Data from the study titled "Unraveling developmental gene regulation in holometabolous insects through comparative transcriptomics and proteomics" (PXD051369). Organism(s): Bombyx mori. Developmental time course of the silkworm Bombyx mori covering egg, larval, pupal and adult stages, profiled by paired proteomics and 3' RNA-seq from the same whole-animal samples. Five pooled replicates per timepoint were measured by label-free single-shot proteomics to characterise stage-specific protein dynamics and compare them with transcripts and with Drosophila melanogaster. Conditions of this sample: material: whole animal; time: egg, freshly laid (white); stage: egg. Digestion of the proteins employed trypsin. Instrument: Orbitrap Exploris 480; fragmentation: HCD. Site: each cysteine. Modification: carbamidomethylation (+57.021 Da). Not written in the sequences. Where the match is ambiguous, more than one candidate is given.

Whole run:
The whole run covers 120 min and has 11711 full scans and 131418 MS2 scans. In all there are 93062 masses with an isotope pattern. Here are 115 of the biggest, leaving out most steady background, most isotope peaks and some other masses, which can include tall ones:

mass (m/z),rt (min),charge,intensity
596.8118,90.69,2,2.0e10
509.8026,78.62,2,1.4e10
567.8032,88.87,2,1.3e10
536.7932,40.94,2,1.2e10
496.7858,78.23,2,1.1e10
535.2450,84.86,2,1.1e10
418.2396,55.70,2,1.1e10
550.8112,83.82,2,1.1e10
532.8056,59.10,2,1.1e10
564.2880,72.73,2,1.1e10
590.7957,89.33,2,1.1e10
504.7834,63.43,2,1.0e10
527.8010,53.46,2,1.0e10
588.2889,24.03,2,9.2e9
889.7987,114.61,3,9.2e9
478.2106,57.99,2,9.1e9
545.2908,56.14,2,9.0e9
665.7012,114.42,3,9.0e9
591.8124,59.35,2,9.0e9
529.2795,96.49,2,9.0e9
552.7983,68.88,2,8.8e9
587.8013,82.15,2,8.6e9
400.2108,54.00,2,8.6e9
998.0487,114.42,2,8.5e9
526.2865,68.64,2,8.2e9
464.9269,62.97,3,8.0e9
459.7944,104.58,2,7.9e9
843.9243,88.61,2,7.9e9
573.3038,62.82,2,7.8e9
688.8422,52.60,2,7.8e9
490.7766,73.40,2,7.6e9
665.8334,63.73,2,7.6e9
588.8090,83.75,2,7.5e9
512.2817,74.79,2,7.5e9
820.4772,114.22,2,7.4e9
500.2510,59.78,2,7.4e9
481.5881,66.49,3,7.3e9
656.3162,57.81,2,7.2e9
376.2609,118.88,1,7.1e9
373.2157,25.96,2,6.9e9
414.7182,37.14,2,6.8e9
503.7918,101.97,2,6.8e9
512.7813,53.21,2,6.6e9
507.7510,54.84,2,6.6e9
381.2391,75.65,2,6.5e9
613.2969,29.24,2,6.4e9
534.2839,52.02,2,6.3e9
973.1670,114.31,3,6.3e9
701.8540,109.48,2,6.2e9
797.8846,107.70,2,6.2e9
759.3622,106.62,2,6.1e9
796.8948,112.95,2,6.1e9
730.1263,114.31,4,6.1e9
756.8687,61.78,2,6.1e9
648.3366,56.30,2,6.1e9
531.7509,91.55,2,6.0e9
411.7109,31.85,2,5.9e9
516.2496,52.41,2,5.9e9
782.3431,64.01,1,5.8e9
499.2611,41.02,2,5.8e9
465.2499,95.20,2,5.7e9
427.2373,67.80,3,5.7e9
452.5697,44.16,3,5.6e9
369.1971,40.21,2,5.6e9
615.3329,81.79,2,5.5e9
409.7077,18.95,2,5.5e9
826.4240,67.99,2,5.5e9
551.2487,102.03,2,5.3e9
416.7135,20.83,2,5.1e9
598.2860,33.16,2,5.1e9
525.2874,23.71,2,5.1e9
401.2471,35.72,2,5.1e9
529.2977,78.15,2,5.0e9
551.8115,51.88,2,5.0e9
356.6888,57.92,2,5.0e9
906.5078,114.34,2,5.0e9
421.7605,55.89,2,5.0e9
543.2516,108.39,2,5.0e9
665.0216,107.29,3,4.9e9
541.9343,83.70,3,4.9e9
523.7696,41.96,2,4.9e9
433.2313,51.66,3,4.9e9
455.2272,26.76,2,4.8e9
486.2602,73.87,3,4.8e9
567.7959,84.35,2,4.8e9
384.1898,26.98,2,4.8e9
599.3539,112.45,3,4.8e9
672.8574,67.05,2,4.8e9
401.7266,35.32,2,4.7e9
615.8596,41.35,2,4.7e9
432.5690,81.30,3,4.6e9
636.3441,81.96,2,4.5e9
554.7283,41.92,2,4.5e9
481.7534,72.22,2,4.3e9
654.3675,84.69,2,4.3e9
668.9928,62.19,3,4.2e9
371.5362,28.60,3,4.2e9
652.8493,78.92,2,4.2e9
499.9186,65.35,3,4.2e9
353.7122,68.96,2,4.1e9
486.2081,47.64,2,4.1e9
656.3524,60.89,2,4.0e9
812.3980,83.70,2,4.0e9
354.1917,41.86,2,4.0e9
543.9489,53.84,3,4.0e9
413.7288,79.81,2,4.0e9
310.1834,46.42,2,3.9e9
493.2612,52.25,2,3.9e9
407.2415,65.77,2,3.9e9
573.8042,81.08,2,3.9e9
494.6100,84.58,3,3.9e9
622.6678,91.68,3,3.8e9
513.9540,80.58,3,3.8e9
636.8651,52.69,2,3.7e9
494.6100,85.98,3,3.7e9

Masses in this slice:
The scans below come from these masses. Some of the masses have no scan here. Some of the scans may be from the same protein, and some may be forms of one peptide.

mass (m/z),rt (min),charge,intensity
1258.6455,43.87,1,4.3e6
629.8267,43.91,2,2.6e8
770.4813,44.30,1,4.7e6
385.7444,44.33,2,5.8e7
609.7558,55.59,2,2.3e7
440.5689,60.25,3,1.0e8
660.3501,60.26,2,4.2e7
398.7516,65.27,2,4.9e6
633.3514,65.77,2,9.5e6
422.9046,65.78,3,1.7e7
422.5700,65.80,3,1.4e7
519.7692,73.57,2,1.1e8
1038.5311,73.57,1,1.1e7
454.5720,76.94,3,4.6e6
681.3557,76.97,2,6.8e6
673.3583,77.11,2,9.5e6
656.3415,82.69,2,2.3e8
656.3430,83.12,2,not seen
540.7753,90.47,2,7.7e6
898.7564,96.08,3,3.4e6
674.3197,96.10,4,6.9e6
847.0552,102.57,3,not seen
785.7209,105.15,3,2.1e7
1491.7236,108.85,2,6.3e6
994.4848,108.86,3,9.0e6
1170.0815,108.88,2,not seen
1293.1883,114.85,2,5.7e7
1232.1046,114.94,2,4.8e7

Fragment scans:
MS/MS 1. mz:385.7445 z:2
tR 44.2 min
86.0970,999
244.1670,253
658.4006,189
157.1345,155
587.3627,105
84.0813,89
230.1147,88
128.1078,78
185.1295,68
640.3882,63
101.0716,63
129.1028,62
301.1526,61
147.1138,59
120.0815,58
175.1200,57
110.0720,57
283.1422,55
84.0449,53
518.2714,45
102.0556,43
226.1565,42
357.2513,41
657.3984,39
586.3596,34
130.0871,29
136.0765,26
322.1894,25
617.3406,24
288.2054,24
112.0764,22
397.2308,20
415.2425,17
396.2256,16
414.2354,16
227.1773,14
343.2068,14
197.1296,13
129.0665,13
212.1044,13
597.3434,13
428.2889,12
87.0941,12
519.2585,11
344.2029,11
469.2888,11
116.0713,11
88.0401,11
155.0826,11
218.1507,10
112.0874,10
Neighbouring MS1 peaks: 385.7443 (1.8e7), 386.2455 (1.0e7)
Assignments:
  84.0449 Imm-Q-NH3
  84.0813 Imm-K-NH3
  86.0970 Imm-L/I
  101.0716 Imm-Q
  129.1028 y1-H2O
  130.0871 y1-NH3
  147.1138 y1
  157.1345 a2
  185.1295 b2
  212.1044 int TQ-H2O
  226.1565 y2-H2O
  230.1147 int TQ
  244.1670 y2
  283.1422 int ATQ-H2O
  301.1526 int ATQ
  357.2513 y3
  396.2256 b4-H2O
  414.2354 b4
  586.3596 y5
  657.3984 y6
Suggested sequence: IATQLPK [confident, 99%]

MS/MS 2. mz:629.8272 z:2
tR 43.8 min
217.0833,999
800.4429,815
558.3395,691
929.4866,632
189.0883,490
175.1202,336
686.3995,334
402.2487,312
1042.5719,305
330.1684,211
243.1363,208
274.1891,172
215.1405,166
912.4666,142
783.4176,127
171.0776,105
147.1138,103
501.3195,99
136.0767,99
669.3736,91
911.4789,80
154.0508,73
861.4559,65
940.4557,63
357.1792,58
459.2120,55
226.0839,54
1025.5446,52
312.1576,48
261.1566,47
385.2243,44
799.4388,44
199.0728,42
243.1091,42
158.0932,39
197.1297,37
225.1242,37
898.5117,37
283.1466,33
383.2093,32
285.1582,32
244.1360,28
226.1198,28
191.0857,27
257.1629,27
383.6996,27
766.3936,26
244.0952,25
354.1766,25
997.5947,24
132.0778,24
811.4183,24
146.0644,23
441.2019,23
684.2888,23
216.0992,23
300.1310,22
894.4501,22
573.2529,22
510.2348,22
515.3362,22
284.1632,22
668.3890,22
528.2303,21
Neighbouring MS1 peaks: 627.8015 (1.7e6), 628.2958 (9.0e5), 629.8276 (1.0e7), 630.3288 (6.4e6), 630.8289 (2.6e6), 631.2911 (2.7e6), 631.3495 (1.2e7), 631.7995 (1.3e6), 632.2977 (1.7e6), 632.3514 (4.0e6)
Assignments:
  158.0932 y1-NH3
  175.1202 y1
  189.0883 a2
  199.0728 b2-H2O
  215.1405 int EL-CO
  216.0992 int EN-CO
  217.0833 b2
  225.1242 int EL-H2O
  226.0839 int EN-H2O
  243.1091 int NQ
  243.1363 int EL
  244.0952 int EN
  257.1629 y2-NH3
  274.1891 y2
  285.1582 int QGV
  300.1310 int NQG
  312.1576 b3-H2O
  330.1684 b3
  357.1792 int LEN
  385.2243 y3-NH3
  402.2487 y3
  441.2019 b4-H2O
  459.2120 b4
  501.3195 y4
  558.3395 y5
  573.2529 b5
  669.3736 y6-NH3
  684.2888 b6-NH3
  686.3995 y6
  783.4176 y7-NH3
  800.4429 y7
  911.4789 y8-H2O
  912.4666 y8-NH3
  929.4866 y8
  1025.5446 y9-NH3
  1042.5719 y9
Suggested sequence: SELENQGVQVR [confident, 99%]

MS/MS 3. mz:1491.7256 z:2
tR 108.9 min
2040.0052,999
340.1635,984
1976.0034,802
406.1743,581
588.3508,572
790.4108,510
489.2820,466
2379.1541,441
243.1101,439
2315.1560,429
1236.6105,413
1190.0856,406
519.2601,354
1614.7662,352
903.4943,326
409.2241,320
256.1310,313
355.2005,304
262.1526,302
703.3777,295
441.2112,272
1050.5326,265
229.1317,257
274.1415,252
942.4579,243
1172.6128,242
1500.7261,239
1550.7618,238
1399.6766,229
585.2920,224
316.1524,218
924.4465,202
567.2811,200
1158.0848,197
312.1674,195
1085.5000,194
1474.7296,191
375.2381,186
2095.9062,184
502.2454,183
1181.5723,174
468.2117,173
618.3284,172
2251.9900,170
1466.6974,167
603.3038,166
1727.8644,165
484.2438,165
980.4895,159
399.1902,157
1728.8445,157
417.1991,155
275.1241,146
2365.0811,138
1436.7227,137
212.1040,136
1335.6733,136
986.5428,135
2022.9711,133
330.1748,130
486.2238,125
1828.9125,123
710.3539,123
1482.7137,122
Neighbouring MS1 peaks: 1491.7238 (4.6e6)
Assignments:
  212.1040 int PN
  243.1101 int GGQ
  256.1310 b3-H2O
  262.1526 y2
  274.1415 b3
  316.1524 int SVE
  340.1635 int QPN
  355.2005 b4-H2O
  375.2381 y3
  417.1991 int SVET
  441.2112 int QPNT
  484.2438 b5-H2O
  489.2820 y4
  585.2920 b6-H2O
  588.3508 y5
  603.3038 b6
  703.3777 y6
  790.4108 y7
  903.4943 y8
  924.4465 b10-H2O
  942.4579 b10
  1050.5326 y9
  1158.0848 y21-CH4SO^2
  1172.6128 y10-CH4SO
  1181.5723 y21-NH3^2
  1190.0856 y21^2
  1236.6105 y10
  1335.6733 y11-CH4SO
  1399.6766 y11
  1436.7227 y12-CH4SO
  1482.7137 precursor-NH3^2
  1500.7261 y12
  1550.7618 y13-CH4SO
  1614.7662 y13
  1727.8644 y14
  1828.9125 y15
  1976.0034 y17-CH4SO
  2022.9711 y17-NH3
  2040.0052 y17
  2315.1560 y21-CH4SO
  2379.1541 y21
Suggested sequence: SVSVETPGGQPNTLNTYWM(+15.99)LSDVNLSR with an M+1 precursor [confident, 99%]

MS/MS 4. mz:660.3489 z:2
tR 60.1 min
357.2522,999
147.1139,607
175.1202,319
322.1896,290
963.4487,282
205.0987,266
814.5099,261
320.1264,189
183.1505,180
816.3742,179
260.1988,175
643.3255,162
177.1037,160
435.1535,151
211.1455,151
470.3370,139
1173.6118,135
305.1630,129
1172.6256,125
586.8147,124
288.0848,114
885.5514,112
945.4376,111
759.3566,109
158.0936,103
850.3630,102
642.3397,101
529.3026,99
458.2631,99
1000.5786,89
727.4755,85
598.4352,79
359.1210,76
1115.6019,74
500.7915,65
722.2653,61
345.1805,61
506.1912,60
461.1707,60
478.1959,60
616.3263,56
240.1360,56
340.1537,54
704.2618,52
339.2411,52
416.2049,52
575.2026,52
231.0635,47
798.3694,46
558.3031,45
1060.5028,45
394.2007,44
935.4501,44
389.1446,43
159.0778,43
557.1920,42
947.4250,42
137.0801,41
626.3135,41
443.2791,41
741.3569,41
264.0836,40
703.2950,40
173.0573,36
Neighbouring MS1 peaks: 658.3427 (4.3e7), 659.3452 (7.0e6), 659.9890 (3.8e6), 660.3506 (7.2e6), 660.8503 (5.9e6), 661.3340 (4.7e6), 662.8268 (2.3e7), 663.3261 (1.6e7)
Assignments:
  147.1139 y1
  159.0778 int AS
  173.0573 int GD
  177.1037 a2
  183.1505 int IP-CO
  205.0987 b2
  211.1455 int IP
  231.0635 int DD
  260.1988 y2
  288.0848 int GDD
  320.1264 b3
  339.2411 y3-H2O
  345.1805 int SEK
  357.2522 y3
  359.1210 int GDDA
  435.1535 b4
  443.2791 y8^2
  458.2631 int SEKI
  470.3370 y4
  478.1959 a5
  500.7915 y9^2
  506.1912 b5
  558.3031 y10^2
  586.8147 y11^2
  598.4352 y5
  704.2618 b7-H2O
  722.2653 b7
  727.4755 y6
  814.5099 y7
  850.3630 b8
  885.5514 y8
  935.4501 a9
  945.4376 b9-H2O
  963.4487 b9
  1000.5786 y9
  1060.5028 b10
  1115.6019 y10
  1172.6256 y11
Suggested sequence: FGDDASEKIPLK [confident, 99%]

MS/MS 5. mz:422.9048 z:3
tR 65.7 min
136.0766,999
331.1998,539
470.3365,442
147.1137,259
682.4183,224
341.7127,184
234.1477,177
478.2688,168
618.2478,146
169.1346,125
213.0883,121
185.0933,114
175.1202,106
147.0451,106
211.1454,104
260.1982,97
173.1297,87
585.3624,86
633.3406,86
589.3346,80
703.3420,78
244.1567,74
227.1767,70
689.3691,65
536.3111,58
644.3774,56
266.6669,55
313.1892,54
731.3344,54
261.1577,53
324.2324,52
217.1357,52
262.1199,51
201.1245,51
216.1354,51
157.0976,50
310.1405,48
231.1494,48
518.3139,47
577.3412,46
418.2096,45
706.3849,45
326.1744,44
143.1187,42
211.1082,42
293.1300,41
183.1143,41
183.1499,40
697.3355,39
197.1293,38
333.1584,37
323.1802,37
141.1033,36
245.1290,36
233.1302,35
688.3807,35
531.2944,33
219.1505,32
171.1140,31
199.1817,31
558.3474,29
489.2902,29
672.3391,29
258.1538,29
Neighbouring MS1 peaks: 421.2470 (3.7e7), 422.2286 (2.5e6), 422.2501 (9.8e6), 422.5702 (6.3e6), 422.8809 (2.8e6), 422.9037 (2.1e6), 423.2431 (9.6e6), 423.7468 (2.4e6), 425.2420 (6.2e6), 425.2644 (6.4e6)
Assignments:
  147.1137 y1
  157.0976 y3-H2O^2
  211.1454 b2-NH3
  216.1354 y2-H2O
  234.1477 y2
  313.1892 y3-H2O
  331.1998 y3
  333.1584 int NFA
  478.2688 y4
  489.2902 b4
  577.3412 y5
  672.3391 b6-NH3
  688.3807 y6-H2O
  689.3691 b6
  706.3849 y6
Suggested sequence: VKNFAEVFPSK with an M+1 precursor [confident, 99%]

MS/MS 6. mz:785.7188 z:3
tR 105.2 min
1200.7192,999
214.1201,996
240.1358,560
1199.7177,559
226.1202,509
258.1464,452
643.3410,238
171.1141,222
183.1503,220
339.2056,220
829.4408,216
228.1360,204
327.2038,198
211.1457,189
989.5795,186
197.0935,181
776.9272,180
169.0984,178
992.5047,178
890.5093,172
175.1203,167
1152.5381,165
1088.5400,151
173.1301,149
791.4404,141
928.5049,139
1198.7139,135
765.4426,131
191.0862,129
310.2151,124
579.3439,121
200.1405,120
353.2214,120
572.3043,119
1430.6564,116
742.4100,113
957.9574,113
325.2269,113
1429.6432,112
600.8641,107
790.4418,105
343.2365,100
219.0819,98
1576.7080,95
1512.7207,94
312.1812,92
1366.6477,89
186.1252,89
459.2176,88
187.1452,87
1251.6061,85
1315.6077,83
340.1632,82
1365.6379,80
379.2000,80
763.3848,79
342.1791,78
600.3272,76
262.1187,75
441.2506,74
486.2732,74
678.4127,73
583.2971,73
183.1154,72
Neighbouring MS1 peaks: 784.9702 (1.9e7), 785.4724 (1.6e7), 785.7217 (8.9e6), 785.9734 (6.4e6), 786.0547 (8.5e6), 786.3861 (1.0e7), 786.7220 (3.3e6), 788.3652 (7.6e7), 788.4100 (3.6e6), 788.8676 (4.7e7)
Assignments:
  175.1203 y1
  186.1252 a2
  197.0935 b2-NH3
  214.1201 b2
  240.1358 int SVA-H2O
  258.1464 int SVA
  312.1812 y2
  327.2038 b3
  339.2056 int PQL
  340.1632 int NPQ
  342.1791 int NLN
  441.2506 b4
  459.2176 y3
  486.2732 int PQLF
  572.3043 y4
  579.3439 y5-CH4SO
  643.3410 y5
  678.4127 y6-CH4SO
  742.4100 y6
  763.3848 int PQLFNY
  765.4426 y7-CH4SO
  829.4408 y7
  928.5049 y8-CH4SO
  957.9574 y15^2
  992.5047 y8
  1088.5400 y9-CH4SO
  1152.5381 y9
  1251.6061 y10-CH4SO
  1315.6077 y10
  1429.6432 y11
  1430.6564 y11 isotope
  1512.7207 y12-CH4SO
  1576.7080 y12
Suggested sequence: VNLNPQLFNYCYSVALM(+15.99)HR [confident, 99%]

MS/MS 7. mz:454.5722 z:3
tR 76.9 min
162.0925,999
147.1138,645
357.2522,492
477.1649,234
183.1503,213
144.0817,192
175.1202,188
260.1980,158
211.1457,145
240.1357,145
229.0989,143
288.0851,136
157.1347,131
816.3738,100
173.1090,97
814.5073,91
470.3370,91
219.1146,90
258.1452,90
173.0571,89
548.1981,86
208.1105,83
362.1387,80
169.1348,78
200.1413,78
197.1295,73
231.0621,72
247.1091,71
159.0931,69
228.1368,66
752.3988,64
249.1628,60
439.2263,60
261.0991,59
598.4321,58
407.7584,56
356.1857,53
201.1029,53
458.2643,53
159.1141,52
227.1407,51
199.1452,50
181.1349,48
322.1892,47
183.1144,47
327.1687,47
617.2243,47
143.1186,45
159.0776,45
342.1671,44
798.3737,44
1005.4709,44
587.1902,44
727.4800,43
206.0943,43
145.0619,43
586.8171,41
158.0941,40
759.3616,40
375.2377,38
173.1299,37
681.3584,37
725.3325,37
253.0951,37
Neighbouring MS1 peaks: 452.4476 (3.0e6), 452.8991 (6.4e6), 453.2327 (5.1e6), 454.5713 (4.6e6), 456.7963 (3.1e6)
Relative to scan 4, this peptide measures about 42.01 Da heavier. The peaks in common include scan 4's y1, y2, y3, y4, y5, y6, y7 and y11^2. Moved by the same mass: that scan's b2 to 247.1091, b3 to 362.1387, b4 to 477.1649, b5 to 548.1981, b9 to 1005.4709.
Assignments:
  145.0619 int GD-CO
  147.1138 y1
  159.0776 int AS
  162.0925 a1
  173.0571 int GD
  183.1503 int IP-CO
  211.1457 int IP
  219.1146 a2
  229.0989 b2-H2O
  231.0621 int DD
  240.1357 int EK-H2O
  247.1091 b2
  258.1452 int EK
  260.1980 y2
  288.0851 int GDD
  357.2522 y3
  362.1387 b3
  407.7584 y7^2
  458.2643 int SEKI
  470.3370 y4
  477.1649 b4
  548.1981 b5
  586.8171 y11^2
  598.4321 y5
  617.2243 b6-H2O
  681.3584 precursor^2
  727.4800 y6
  814.5073 y7
  1005.4709 b9
Suggested sequence: (+42.01)-FGDDASEKIPLK [probable, 90%]

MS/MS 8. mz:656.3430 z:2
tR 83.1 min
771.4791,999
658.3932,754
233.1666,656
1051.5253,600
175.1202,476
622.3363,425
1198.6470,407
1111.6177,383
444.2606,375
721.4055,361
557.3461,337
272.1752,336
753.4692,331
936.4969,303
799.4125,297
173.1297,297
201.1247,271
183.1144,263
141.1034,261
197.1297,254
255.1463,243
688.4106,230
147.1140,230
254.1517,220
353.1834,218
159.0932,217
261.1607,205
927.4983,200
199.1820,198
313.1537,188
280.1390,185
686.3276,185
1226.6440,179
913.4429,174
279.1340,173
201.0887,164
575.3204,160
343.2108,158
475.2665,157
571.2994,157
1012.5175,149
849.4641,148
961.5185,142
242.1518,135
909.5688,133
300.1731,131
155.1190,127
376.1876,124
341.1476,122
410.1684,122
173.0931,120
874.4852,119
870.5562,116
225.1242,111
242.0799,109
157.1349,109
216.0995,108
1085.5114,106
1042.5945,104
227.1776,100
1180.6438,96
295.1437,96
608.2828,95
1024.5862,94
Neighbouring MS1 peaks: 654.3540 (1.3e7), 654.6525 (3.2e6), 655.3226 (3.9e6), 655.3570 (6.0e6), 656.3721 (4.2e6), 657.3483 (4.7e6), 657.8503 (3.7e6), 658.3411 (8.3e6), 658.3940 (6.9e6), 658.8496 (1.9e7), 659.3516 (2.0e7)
Assignments:
  175.1202 y1
  233.1666 a2
  261.1607 b2
  376.1876 b3
  475.2665 y4
  622.3363 y5
  721.4055 y6
  849.4641 y7
  936.4969 y8
  1051.5253 y9
Suggested sequence: FLDSQVFTQAR [confident, 99%]

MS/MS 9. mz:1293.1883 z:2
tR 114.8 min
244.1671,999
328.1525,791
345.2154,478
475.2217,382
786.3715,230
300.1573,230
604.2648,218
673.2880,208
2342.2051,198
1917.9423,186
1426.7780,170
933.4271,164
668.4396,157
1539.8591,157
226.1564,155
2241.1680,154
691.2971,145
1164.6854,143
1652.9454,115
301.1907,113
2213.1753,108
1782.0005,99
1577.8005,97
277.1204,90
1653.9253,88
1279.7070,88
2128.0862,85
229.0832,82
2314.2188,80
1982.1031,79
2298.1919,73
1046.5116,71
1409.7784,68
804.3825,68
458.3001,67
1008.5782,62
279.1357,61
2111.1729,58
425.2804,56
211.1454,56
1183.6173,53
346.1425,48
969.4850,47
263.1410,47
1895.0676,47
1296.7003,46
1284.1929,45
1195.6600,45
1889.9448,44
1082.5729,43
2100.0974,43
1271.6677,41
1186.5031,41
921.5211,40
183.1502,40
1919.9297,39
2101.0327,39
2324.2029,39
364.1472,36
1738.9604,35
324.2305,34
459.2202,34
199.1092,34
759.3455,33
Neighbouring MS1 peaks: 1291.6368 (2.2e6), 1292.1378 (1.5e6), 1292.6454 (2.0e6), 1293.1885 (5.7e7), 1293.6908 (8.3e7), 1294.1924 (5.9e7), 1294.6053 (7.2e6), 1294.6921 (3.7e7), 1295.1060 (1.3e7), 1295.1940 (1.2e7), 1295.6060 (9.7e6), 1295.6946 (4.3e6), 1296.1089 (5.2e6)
Assignments:
  183.1502 int PL-CO
  199.1092 int TP
  211.1454 int PL
  226.1564 y2-H2O
  229.0832 b2
  244.1671 y2
  277.1204 int FE
  300.1573 a3
  324.2305 int PLI
  328.1525 b3
  345.2154 y3
  425.2804 int PLIT
  458.3001 y4
  475.2217 b4
  604.2648 b5
  668.4396 y6
  673.2880 b6-H2O
  691.2971 b6
  786.3715 b7-H2O
  804.3825 b7
  933.4271 b8
  1008.5782 y9
  1046.5116 b9
  1164.6854 y10
  1279.7070 y11
  1284.1929 precursor-H2O^2
  1426.7780 y12
  1539.8591 y13
  1577.8005 b13
  1652.9454 y14
  1782.0005 y15
  1889.9448 a16
  1895.0676 y16
  1917.9423 b16
  1982.1031 y17
  2128.0862 b18
  2213.1753 a19
  2241.1680 b19
  2314.2188 a20
  2324.2029 b20-H2O
  2342.2051 b20
Suggested sequence: (+42.01)-ADVFESLELLFDRPNEPLITPK [confident, 99%]

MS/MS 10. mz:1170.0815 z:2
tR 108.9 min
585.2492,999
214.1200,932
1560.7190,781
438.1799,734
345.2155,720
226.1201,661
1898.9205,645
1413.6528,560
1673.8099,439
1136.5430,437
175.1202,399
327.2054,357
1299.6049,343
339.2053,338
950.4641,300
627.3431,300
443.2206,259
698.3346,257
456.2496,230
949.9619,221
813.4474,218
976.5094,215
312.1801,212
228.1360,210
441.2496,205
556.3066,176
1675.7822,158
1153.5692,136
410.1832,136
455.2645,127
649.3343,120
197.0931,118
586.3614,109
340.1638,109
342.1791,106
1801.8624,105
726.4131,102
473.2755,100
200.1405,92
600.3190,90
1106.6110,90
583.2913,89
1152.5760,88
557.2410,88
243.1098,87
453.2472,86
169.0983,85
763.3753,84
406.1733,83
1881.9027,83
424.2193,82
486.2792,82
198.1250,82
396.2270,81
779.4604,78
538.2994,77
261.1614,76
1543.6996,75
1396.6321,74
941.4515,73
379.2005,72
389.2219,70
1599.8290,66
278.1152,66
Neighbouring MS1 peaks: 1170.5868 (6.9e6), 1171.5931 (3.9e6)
Relative to scan 6, the neutral mass is about 15.99 Da lighter. The peaks in common include that scan's b2, b3, b4, y1 and y2. Moved by the same mass: scan 6's y3 to 443.2206, y4 to 556.3066, y5 to 627.3431, y6 to 726.4131, y7 to 813.4474.
Assignments:
  175.1202 y1
  197.0931 b2-NH3
  198.1250 int PQ-CO
  200.1405 int NL-CO
  214.1200 b2
  226.1201 int PQ
  228.1360 int NL
  261.1614 int LF
  278.1152 int NY
  312.1801 y2
  327.2054 b3
  339.2053 int PQL
  340.1638 int NPQ
  342.1791 int NLN
  389.2219 int QLF
  424.2193 b4-NH3
  441.2496 b4
  443.2206 y3
  453.2472 int LNPQ
  538.2994 b5
  556.3066 y4
  600.3190 int PQLFN
  627.3431 y5
  649.3343 b6-NH3
  726.4131 y6
  813.4474 y7
  941.4515 y15-NH3^2
  949.9619 y15^2
  950.4641 y15^2 isotope
  976.5094 y8
  1136.5430 y9
  1299.6049 y10
  1396.6321 y11-NH3
  1413.6528 y11
  1543.6996 y12-NH3
  1560.7190 y12
  1673.8099 y13
  1801.8624 y14
  1881.9027 y15-NH3
  1898.9205 y15
Suggested sequence: VNLNPQLFNYCYSVALMHR [confident, 99%]

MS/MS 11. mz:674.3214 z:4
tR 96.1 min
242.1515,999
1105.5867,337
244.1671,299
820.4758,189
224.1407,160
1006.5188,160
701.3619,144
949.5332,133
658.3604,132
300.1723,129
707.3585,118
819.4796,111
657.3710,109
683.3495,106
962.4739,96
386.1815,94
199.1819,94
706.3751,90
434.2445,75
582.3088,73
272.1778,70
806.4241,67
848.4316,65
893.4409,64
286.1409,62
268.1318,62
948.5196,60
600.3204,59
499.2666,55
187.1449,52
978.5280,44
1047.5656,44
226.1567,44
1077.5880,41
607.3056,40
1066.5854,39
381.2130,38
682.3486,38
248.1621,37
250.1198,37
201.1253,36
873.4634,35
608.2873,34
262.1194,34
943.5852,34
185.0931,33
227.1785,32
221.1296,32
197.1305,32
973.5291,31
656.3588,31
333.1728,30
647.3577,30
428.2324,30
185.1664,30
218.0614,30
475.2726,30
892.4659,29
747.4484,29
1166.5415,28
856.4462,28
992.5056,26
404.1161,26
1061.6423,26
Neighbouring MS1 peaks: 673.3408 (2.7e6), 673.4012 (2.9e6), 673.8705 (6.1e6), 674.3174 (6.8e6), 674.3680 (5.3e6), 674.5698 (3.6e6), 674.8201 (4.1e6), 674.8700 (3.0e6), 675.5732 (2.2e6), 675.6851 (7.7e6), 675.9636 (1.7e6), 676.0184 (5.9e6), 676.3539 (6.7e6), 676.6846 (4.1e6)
Assignments:
  226.1567 y2-H2O
  244.1671 y2
  386.1815 b3
  475.2726 y8^2
  499.2666 b4
  582.3088 b5-H2O
  600.3204 b5
  607.3056 int PQHML
  683.3495 b6-H2O
  701.3619 b6
  706.3751 int PQHMLV
  848.4316 b7
  949.5332 y8
  962.4739 b8
Suggested sequence: RNDLTTFNYCGCGWPQHMLVPK [probable, 90%]

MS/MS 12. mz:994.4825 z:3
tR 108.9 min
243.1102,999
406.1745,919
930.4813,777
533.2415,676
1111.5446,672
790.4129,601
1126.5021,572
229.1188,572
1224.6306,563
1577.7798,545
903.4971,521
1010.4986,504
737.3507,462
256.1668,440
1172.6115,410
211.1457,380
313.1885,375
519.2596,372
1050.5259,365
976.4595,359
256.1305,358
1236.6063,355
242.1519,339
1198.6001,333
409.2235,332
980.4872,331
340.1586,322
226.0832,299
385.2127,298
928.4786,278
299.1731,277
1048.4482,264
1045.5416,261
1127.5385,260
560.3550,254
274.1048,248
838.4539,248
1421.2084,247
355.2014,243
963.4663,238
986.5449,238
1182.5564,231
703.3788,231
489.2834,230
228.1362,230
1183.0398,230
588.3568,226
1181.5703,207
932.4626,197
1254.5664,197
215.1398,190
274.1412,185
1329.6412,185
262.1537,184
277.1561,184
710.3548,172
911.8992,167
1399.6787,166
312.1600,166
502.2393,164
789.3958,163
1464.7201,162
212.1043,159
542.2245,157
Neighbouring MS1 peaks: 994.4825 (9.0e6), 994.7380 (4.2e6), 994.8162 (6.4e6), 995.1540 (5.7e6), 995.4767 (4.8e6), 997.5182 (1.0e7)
Assignments:
  256.1305 b3-H2O
  262.1537 y2
  274.1412 b3
  355.2014 b4-H2O
  489.2834 y4
  588.3568 y5
  703.3788 y6
  790.4129 y7
  903.4971 y8
  963.4663 y16-NH3^2
  1050.5259 y9
  1172.6115 y10-CH4SO
  1181.5703 y21-NH3^2
  1236.6063 y10
  1399.6787 y11
  1464.7201 b15-NH3
Suggested sequence: SVSVETPGGQPNTLNTYWM(+15.99)LSDVNLSR [probable, 90%]

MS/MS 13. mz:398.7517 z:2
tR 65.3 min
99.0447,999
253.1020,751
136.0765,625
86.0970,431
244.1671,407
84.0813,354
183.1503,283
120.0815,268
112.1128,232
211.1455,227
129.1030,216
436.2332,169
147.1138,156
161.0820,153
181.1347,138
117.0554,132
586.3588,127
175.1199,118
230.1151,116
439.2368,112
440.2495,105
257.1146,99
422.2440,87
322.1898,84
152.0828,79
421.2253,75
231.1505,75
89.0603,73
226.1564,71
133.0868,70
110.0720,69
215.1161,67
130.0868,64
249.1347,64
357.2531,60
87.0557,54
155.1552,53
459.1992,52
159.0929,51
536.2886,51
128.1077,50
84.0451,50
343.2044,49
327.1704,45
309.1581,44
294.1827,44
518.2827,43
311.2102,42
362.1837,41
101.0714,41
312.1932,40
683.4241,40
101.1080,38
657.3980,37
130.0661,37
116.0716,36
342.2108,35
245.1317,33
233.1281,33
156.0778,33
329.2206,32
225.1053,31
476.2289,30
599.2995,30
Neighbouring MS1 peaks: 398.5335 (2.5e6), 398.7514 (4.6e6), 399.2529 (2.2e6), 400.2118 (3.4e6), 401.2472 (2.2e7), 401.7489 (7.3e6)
Relative to scan 1, this peptide measures about 26.01 Da heavier. Shared peaks include that scan's y1, y2, y3, y5 and y6. Moved by the same mass: scan 1's b2 to 211.1455, b4 to 440.2495.
Assignments:
  84.0451 Imm-Q-NH3
  84.0813 Imm-K-NH3
  86.0970 Imm-L/I
  101.0714 Imm-Q
  101.1080 Imm-K
  112.1128 a1
  129.1030 y1-H2O
  130.0868 y1-NH3
  147.1138 y1
  183.1503 a2
  211.1455 b2
  226.1564 y2-H2O
  244.1671 y2
  294.1827 b3-H2O
  312.1932 b3
  357.2531 y3
  422.2440 b4-H2O
  440.2495 b4
  586.3588 y5
  657.3980 y6
Suggested sequence: (+26.02)-IATQLPK [probable, 85%]

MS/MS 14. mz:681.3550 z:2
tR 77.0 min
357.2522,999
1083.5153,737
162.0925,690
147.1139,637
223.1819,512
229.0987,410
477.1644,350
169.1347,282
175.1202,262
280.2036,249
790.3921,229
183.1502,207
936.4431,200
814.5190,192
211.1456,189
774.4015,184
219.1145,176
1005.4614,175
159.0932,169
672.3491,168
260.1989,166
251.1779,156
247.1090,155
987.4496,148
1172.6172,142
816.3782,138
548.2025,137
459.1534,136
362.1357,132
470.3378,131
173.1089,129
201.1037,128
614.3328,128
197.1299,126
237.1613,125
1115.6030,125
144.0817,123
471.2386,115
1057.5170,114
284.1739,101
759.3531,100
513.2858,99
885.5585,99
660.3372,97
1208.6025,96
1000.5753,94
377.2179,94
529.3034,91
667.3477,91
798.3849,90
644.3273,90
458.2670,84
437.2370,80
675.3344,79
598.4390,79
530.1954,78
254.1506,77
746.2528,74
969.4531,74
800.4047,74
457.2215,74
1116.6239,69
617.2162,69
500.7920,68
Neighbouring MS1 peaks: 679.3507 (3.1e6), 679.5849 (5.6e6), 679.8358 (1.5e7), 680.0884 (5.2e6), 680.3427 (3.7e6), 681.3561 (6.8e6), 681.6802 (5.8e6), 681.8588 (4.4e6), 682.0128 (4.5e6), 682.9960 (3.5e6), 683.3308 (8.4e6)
Same neutral mass as scan 7, in a different charge state and at about the same time. Recurring here: scan 7's b4, b5, b9, y1, y2, y3, y4 and y5.
Assignments:
  147.1139 y1
  162.0925 a1
  183.1502 int IP-CO
  211.1456 int IP
  219.1145 a2
  229.0987 b2-H2O
  247.1090 b2
  260.1989 y2
  357.2522 y3
  362.1357 b3
  458.2670 int SEKI
  459.1534 b4-H2O
  470.3378 y4
  477.1644 b4
  500.7920 y9^2
  530.1954 b5-H2O
  548.2025 b5
  598.4390 y5
  672.3491 precursor-H2O^2
  987.4496 b9-H2O
  1000.5753 y9
  1005.4614 b9
  1115.6030 y10
  1172.6172 y11
Suggested sequence: (+42.01)-FGDDASEKIPLK [probable, 85%]

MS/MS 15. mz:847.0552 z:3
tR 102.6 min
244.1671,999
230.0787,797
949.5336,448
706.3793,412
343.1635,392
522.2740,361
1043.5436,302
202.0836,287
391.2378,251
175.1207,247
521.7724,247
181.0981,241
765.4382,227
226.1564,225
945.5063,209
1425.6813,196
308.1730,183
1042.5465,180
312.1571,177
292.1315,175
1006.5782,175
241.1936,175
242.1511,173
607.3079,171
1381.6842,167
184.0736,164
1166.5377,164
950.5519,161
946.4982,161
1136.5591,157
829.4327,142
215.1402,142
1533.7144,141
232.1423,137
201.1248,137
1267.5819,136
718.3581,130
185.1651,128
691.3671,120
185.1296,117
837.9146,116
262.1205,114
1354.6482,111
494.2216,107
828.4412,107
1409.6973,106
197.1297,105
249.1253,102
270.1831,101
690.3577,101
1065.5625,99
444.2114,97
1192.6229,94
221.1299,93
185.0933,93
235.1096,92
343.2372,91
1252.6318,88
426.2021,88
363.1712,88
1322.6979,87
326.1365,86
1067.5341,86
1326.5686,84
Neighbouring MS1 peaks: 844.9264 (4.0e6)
Assignments:
  202.0836 a2
  226.1564 y2-H2O
  230.0787 b2
  244.1671 y2
  326.1365 b3-NH3
  343.1635 b3
  343.2372 y3
  363.1712 int TFN
  426.2021 b4-H2O
  444.2114 b4
  494.2216 int PQHM
  607.3079 int PQHML
  706.3793 int PQHMLV
  949.5336 y8
  1409.6973 y12
Suggested sequence: NDLTTFNYCGCGWPQHMLVPK with an M+1 precursor [probable, 85%]

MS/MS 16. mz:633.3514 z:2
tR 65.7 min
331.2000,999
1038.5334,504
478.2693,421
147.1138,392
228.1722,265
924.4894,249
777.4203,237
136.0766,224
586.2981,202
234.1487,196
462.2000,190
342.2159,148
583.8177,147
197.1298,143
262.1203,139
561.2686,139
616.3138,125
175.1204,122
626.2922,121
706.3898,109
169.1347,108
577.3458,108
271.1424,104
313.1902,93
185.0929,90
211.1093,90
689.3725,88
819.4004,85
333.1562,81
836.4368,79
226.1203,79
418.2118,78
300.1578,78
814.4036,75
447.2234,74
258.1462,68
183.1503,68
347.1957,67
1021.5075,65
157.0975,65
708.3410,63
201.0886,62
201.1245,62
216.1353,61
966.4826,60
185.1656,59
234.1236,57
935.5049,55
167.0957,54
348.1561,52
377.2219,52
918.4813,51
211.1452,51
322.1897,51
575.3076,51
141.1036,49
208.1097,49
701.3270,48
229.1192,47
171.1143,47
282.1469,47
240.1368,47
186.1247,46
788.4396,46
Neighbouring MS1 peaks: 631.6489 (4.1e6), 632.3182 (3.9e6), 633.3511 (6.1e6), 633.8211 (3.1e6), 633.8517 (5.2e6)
Assignments:
  147.1138 y1
  157.0975 int PS-CO
  185.0929 int PS
  201.0886 int AE
  201.1245 int EV-CO
  211.1093 int EV-H2O
  211.1452 b2-NH3
  216.1353 y2-H2O
  228.1722 b2
  229.1192 int EV
  234.1236 int NF-CO
  234.1487 y2
  262.1203 int NF
  282.1469 int AEV-H2O
  300.1578 int AEV
  313.1902 y3-H2O
  331.2000 y3
  333.1562 int NFA
  342.2159 b3
  348.1561 int FAE
  462.2000 int NFAE
  478.2693 y4
  575.3076 y10-NH3^2
  583.8177 y10^2
  689.3725 b6
  777.4203 y7
  788.4396 b7
  918.4813 b8-NH3
  924.4894 y8
  935.5049 b8
  1021.5075 y9-NH3
  1038.5334 y9
Suggested sequence: VKNFAEVFPSK [confident, 99%]

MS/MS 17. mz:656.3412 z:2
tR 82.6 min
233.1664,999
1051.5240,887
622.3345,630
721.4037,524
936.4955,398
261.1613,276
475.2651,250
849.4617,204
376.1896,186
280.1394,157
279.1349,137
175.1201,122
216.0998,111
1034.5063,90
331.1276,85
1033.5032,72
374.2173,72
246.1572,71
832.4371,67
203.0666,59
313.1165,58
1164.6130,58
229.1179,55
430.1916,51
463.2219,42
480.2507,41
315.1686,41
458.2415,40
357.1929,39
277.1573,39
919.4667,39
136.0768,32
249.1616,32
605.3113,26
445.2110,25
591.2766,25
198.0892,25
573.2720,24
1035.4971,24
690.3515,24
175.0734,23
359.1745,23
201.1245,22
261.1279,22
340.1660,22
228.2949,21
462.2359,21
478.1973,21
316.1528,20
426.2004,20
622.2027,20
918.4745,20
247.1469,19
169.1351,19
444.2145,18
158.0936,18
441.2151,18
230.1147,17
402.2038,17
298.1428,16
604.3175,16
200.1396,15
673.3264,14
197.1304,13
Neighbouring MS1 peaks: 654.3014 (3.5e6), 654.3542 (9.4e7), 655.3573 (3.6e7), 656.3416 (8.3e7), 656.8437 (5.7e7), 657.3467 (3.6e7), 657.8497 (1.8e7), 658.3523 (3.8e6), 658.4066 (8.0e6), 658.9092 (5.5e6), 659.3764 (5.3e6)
The same precursor as scan 8. Recurring here: scan 8's b3, y1, y4, y5, y6, y7, y8 and y9.
Assignments:
  158.0936 y1-NH3
  175.0734 int DS-CO
  175.1201 y1
  198.0892 int SQ-H2O
  201.1245 int LD-CO
  203.0666 int DS
  216.0998 int SQ
  229.1179 int LD
  230.1147 int TQ
  233.1664 a2
  246.1572 y2
  247.1469 int VF
  261.1613 b2
  298.1428 int LDS-H2O
  313.1165 int DSQ-H2O
  315.1686 int SQV
  316.1528 int LDS
  331.1276 int DSQ
  357.1929 y3-NH3
  374.2173 y3
  376.1896 b3
  444.2145 int LDSQ
  445.2110 b4-H2O
  458.2415 y4-NH3
  462.2359 int SQVF
  463.2219 b4
  475.2651 y4
  573.2720 b5-H2O
  591.2766 b5
  605.3113 y5-NH3
  622.3345 y5
  673.3264 b6-NH3
  690.3515 b6
  721.4037 y6
  832.4371 y7-NH3
  849.4617 y7
  919.4667 y8-NH3
  936.4955 y8
  1033.5032 y9-H2O
  1034.5063 y9-NH3
  1051.5240 y9
  1164.6130 y10
Suggested sequence: FLDSQVFTQAR [confident, 99%]

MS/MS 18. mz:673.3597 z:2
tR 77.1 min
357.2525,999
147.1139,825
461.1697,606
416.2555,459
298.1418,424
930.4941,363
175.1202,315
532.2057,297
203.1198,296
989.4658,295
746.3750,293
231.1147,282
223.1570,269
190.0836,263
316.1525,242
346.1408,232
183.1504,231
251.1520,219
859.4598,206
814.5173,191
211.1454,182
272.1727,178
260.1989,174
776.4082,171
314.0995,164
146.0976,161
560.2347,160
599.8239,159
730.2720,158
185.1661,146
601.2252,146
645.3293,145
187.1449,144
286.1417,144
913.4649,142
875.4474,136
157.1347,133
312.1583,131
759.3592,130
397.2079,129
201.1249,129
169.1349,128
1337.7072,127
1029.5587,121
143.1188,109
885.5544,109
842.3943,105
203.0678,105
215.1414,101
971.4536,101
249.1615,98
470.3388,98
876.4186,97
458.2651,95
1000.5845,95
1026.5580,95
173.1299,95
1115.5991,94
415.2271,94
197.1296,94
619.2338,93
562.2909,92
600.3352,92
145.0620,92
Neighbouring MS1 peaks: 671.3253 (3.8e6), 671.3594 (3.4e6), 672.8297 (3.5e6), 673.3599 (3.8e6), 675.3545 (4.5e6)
Compared with scan 4, this peptide measures about 26.02 Da heavier. Shared peaks include scan 4's y1, y2, y3, y4, y7, y8, y9 and y10. Moved by the same mass: that scan's b2 to 231.1147, b3 to 346.1408, b4 to 461.1697, b5 to 532.2057, b9 to 989.4658.
Assignments:
  146.0976 a1
  147.1139 y1
  183.1504 int IP-CO
  203.1198 a2
  211.1454 int IP
  231.1147 b2
  260.1989 y2
  346.1408 b3
  357.2525 y3
  458.2651 int SEKI
  461.1697 b4
  470.3388 y4
  532.2057 b5
  601.2252 b6-H2O
  619.2338 b6
  730.2720 b7-H2O
  814.5173 y7
  885.5544 y8
  971.4536 b9-H2O
  989.4658 b9
  1000.5845 y9
  1115.5991 y10
Suggested sequence: (+26.02)-FGDDASEKIPLK [likely, 80%]

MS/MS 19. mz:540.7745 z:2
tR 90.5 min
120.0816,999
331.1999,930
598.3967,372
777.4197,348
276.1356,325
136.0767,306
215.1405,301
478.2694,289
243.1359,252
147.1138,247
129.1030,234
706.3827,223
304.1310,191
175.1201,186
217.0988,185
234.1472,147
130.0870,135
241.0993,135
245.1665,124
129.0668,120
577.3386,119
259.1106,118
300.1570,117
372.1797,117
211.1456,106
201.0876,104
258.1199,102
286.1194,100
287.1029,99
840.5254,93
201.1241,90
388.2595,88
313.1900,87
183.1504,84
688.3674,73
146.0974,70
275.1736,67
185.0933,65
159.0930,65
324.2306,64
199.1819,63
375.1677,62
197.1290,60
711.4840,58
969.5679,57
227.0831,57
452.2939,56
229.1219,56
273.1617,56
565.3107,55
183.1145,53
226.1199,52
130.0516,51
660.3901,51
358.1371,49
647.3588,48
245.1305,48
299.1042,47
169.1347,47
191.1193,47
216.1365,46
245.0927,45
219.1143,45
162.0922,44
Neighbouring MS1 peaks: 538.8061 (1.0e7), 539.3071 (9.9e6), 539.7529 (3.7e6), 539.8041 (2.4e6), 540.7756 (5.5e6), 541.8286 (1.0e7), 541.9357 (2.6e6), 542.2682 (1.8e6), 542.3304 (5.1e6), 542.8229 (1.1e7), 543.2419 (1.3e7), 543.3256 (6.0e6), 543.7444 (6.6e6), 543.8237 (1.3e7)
Compared with scan 16, the neutral mass is about 185.15 Da lighter. The peaks in common include scan 16's y1, y2, y3, y4 and y7.
Assignments:
  120.0816 Imm-F
  129.0668 a1
  129.1030 y1-H2O
  130.0870 y1-NH3
  147.1138 y1
  185.0933 int PS
  191.1193 int FA-CO
  201.0876 int AE
  201.1241 int EV-CO
  216.1365 y2-H2O
  219.1143 int FA
  229.1219 int EV
  234.1472 y2
  245.1305 int FP
  276.1356 a2
  286.1194 b2-H2O
  287.1029 b2-NH3
  300.1570 int AEV
  304.1310 b2
  313.1900 y3-H2O
  331.1999 y3
  375.1677 b3
  478.2694 y4
  577.3386 y5
  688.3674 y6-H2O
  706.3827 y6
  777.4197 y7
Suggested sequence: (+42.01)-NFAEVFPSK [likely, 80%]

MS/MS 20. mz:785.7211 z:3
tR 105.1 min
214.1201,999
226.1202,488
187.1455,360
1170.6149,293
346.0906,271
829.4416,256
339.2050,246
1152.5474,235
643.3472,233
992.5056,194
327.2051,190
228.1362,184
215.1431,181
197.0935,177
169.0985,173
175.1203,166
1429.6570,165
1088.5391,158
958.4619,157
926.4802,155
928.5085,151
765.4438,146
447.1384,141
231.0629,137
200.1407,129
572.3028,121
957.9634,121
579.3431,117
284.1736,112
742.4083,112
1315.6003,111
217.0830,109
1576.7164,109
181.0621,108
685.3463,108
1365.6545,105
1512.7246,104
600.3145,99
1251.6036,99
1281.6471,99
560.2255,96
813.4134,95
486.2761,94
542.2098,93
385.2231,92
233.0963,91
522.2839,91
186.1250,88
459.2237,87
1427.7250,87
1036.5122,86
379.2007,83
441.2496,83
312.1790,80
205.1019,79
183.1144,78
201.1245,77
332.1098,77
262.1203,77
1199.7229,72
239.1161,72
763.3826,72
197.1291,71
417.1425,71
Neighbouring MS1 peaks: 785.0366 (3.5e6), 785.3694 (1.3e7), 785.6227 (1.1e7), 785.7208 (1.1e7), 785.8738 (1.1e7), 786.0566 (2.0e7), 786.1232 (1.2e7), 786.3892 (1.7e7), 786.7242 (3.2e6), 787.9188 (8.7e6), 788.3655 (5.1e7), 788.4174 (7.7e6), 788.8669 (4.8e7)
The same precursor as scan 6 and at about the same time. The peaks in common include scan 6's y6, y7, y8, y9, y10, y11, y12 and y15^2.
Assignments:
  175.1203 y1
  186.1250 a2
  197.0935 b2-NH3
  214.1201 b2
  312.1790 y2
  327.2051 b3
  339.2050 int PQL
  441.2496 b4
  486.2761 int PQLF
  572.3028 y4
  579.3431 y5-CH4SO
  600.3145 int PQLFN
  742.4083 y6
  763.3826 int PQLFNY
  765.4438 y7-CH4SO
  829.4416 y7
  928.5085 y8-CH4SO
  957.9634 y15^2
  958.4619 y15^2 isotope
  992.5056 y8
  1088.5391 y9-CH4SO
  1152.5474 y9
  1251.6036 y10-CH4SO
  1315.6003 y10
  1365.6545 y11-CH4SO
  1429.6570 y11
  1512.7246 y12-CH4SO
  1576.7164 y12
Suggested sequence: VNLNPQLFNYCYSVALM(+15.99)HR [confident, 99%]
Looks chimeric with: ITDDDLTMYWDDVKEQPFLQYHTHK (4+), giving y2 284.1736, y3 385.2231, y4 522.2839, b5 560.2255, y5 685.3463, y9 1170.6149, y11 1427.7250

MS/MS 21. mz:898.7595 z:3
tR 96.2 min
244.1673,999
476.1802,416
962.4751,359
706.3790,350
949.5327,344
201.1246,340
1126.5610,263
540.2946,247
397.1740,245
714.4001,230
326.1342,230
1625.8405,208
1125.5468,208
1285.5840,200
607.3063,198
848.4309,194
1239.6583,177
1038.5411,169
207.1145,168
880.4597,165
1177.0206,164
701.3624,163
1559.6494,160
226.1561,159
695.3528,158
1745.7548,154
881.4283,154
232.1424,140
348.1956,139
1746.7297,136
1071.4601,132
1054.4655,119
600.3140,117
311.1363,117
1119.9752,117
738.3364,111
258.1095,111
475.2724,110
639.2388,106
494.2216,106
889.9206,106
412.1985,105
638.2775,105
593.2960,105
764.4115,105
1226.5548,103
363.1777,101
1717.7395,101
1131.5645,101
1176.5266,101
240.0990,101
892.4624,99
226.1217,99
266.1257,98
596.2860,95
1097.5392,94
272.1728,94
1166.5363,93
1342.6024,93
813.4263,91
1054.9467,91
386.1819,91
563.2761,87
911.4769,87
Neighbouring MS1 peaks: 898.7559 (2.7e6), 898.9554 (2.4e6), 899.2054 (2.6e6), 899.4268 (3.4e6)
Same neutral mass as scan 11, at another charge and at about the same time. The peaks in common include scan 11's b3, b5, b6, b7, b8, y2, y8 and y8^2.
Assignments:
  226.1561 y2-H2O
  244.1673 y2
  363.1777 int PQH
  386.1819 b3
  412.1985 int WPQ
  475.2724 y8^2
  494.2216 int PQHM
  563.2761 b9^2
  600.3140 b5
  607.3063 int PQHML
  701.3624 b6
  706.3790 int PQHMLV
  848.4309 b7
  949.5327 y8
  962.4751 b8
  1054.4655 b17^2
  1119.9752 b18^2
  1125.5468 b9
  1176.5266 b19^2
  1177.0206 b19^2 isotope
  1285.5840 b10
  1342.6024 b11
  1559.6494 b13
  1717.7395 a14
  1745.7548 b14
Suggested sequence: RNDLTTFNYCGCGWPQHMLVPK [confident, 99%]

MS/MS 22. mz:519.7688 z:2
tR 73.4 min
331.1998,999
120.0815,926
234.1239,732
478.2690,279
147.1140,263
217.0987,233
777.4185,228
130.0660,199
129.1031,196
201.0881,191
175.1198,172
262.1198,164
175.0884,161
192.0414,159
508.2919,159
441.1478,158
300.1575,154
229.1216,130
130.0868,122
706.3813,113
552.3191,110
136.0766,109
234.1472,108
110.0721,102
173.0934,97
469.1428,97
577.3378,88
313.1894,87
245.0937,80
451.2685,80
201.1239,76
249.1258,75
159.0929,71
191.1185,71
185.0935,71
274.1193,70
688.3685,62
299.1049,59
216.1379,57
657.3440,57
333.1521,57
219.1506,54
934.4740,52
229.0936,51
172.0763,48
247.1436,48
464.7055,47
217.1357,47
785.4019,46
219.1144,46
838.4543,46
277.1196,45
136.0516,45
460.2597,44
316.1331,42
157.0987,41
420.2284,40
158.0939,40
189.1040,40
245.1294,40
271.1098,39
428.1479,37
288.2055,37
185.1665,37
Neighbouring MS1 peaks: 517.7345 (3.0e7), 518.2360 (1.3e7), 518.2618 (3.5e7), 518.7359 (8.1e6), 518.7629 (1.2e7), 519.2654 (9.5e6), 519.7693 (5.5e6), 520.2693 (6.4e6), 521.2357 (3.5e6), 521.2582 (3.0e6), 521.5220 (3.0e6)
Relative to scan 16, the neutral mass is about 227.17 Da lighter. Shared peaks include that scan's y1, y2, y3, y4 and y7.
Assignments:
  120.0815 Imm-F
  129.1031 y1-H2O
  130.0868 y1-NH3
  147.1140 y1
  157.0987 int PS-CO
  173.0934 int AE-CO
  185.0935 int PS
  191.1185 int FA-CO
  201.0881 int AE
  201.1239 int EV-CO
  216.1379 y2-H2O
  217.1357 int FP-CO
  219.1144 int FA
  219.1506 int VF-CO
  229.1216 int EV
  234.1239 a2
  234.1472 y2
  245.0937 b2-NH3
  245.1294 int FP
  247.1436 int VF
  262.1198 b2
  300.1575 int AEV
  313.1894 y3-H2O
  316.1331 b3-NH3
  331.1998 y3
  460.2597 y4-H2O
  478.2690 y4
  577.3378 y5
  688.3685 y6-H2O
  706.3813 y6
  777.4185 y7
Suggested sequence: NFAEVFPSK [confident, 99%]

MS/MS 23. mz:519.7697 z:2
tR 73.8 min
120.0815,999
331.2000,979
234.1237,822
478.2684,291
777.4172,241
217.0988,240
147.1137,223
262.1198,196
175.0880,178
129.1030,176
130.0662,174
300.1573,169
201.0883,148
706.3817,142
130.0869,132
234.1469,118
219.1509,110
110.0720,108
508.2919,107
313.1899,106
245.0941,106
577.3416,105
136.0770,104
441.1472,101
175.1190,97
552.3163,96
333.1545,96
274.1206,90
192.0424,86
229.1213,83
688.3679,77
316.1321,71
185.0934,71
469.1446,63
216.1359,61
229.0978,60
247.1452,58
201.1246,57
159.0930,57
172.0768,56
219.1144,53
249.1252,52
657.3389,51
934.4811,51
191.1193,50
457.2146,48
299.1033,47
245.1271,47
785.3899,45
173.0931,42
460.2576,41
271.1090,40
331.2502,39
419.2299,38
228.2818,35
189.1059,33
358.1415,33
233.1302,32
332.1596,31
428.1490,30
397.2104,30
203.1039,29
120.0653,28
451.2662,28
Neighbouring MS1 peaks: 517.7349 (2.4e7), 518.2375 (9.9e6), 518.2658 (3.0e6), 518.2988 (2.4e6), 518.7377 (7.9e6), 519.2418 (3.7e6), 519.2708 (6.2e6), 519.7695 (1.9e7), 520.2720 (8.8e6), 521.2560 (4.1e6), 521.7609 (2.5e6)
The same precursor as scan 22 and at about the same time. The peaks in common include scan 22's b2, y1, y2, y3, y4, y5, y6 and y7.
Assignments:
  120.0815 Imm-F
  129.1030 y1-H2O
  130.0869 y1-NH3
  147.1137 y1
  173.0931 int AE-CO
  185.0934 int PS
  191.1193 int FA-CO
  201.0883 int AE
  201.1246 int EV-CO
  216.1359 y2-H2O
  219.1144 int FA
  219.1509 int VF-CO
  229.1213 int EV
  234.1237 a2
  234.1469 y2
  245.0941 b2-NH3
  247.1452 int VF
  262.1198 b2
  300.1573 int AEV
  313.1899 y3-H2O
  316.1321 b3-NH3
  331.2000 y3
  332.1596 int FPS
  333.1545 b3
  460.2576 y4-H2O
  478.2684 y4
  577.3416 y5
  688.3679 y6-H2O
  706.3817 y6
  777.4172 y7
Suggested sequence: NFAEVFPSK [confident, 99%]

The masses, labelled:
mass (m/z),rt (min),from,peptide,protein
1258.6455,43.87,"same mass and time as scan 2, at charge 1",SELENQGVQVR,a variant or close relative of Phenoloxidase subunit 2 (Q27452)
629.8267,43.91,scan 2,SELENQGVQVR,a variant or close relative of Phenoloxidase subunit 2 (Q27452)
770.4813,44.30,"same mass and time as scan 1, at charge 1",IATQLPK,Phenoloxidase subunit 2 (Q27452)
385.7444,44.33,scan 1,IATQLPK,Phenoloxidase subunit 2 (Q27452)
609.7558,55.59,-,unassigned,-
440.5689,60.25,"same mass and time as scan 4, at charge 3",FGDDASEKIPLK,Phenoloxidase subunit 2 (Q27452)
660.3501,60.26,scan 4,FGDDASEKIPLK,Phenoloxidase subunit 2 (Q27452)
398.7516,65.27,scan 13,(+26.02)-IATQLPK,Phenoloxidase subunit 2 (Q27452)
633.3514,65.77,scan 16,VKNFAEVFPSK,Phenoloxidase subunit 2 (Q27452)
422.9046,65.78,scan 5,VKNFAEVFPSK with an M+1 precursor,Phenoloxidase subunit 2 (Q27452)
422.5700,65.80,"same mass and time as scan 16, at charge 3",VKNFAEVFPSK,Phenoloxidase subunit 2 (Q27452)
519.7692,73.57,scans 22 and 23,NFAEVFPSK,Phenoloxidase subunit 2 (Q27452)
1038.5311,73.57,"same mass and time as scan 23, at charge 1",NFAEVFPSK,Phenoloxidase subunit 2 (Q27452)
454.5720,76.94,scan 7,(+42.01)-FGDDASEKIPLK,Phenoloxidase subunit 2 (Q27452)
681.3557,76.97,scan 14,(+42.01)-FGDDASEKIPLK,Phenoloxidase subunit 2 (Q27452)
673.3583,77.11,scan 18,(+26.02)-FGDDASEKIPLK (uncertain),"Phenoloxidase subunit 2 (Q27452), if the peptide is right"
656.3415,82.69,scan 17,FLDSQVFTQAR,Phenoloxidase subunit 2 (Q27452)
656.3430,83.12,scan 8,FLDSQVFTQAR,Phenoloxidase subunit 2 (Q27452)
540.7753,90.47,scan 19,(+42.01)-NFAEVFPSK (uncertain),"Phenoloxidase subunit 2 (Q27452), if the peptide is right"
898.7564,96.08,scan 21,RNDLTTFNYCGCGWPQHMLVPK,a variant or close relative of Phenoloxidase subunit 2 (Q27452)
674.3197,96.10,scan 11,RNDLTTFNYCGCGWPQHMLVPK,a variant or close relative of Phenoloxidase subunit 2 (Q27452)
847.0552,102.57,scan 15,NDLTTFNYCGCGWPQHMLVPK with an M+1 precursor,a variant or close relative of Phenoloxidase subunit 2 (Q27452)
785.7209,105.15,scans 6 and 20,VNLNPQLFNYCYSVALM(+15.99)HR,Phenoloxidase subunit 2 (Q27452)
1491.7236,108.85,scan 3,SVSVETPGGQPNTLNTYWM(+15.99)LSDVNLSR with an M+1 precursor,a variant or close relative of Phenoloxidase subunit 2 (Q27452)
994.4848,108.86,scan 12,SVSVETPGGQPNTLNTYWM(+15.99)LSDVNLSR,a variant or close relative of Phenoloxidase subunit 2 (Q27452)
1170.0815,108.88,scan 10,VNLNPQLFNYCYSVALMHR,Phenoloxidase subunit 2 (Q27452)
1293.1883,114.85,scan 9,(+42.01)-ADVFESLELLFDRPNEPLITPK,Phenoloxidase subunit 2 (Q27452)
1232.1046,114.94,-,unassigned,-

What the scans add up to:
- Scans 1, 2, 3, 4, 5, 6, 7, 8, 9, 10, 11, 12, 13, 14, 15, 16, 17, 20, 21, 22 and 23: 11 peptides of Phenoloxidase subunit 2 (Q27452) or of its close relatives. Scans 18 and 19 may belong here too.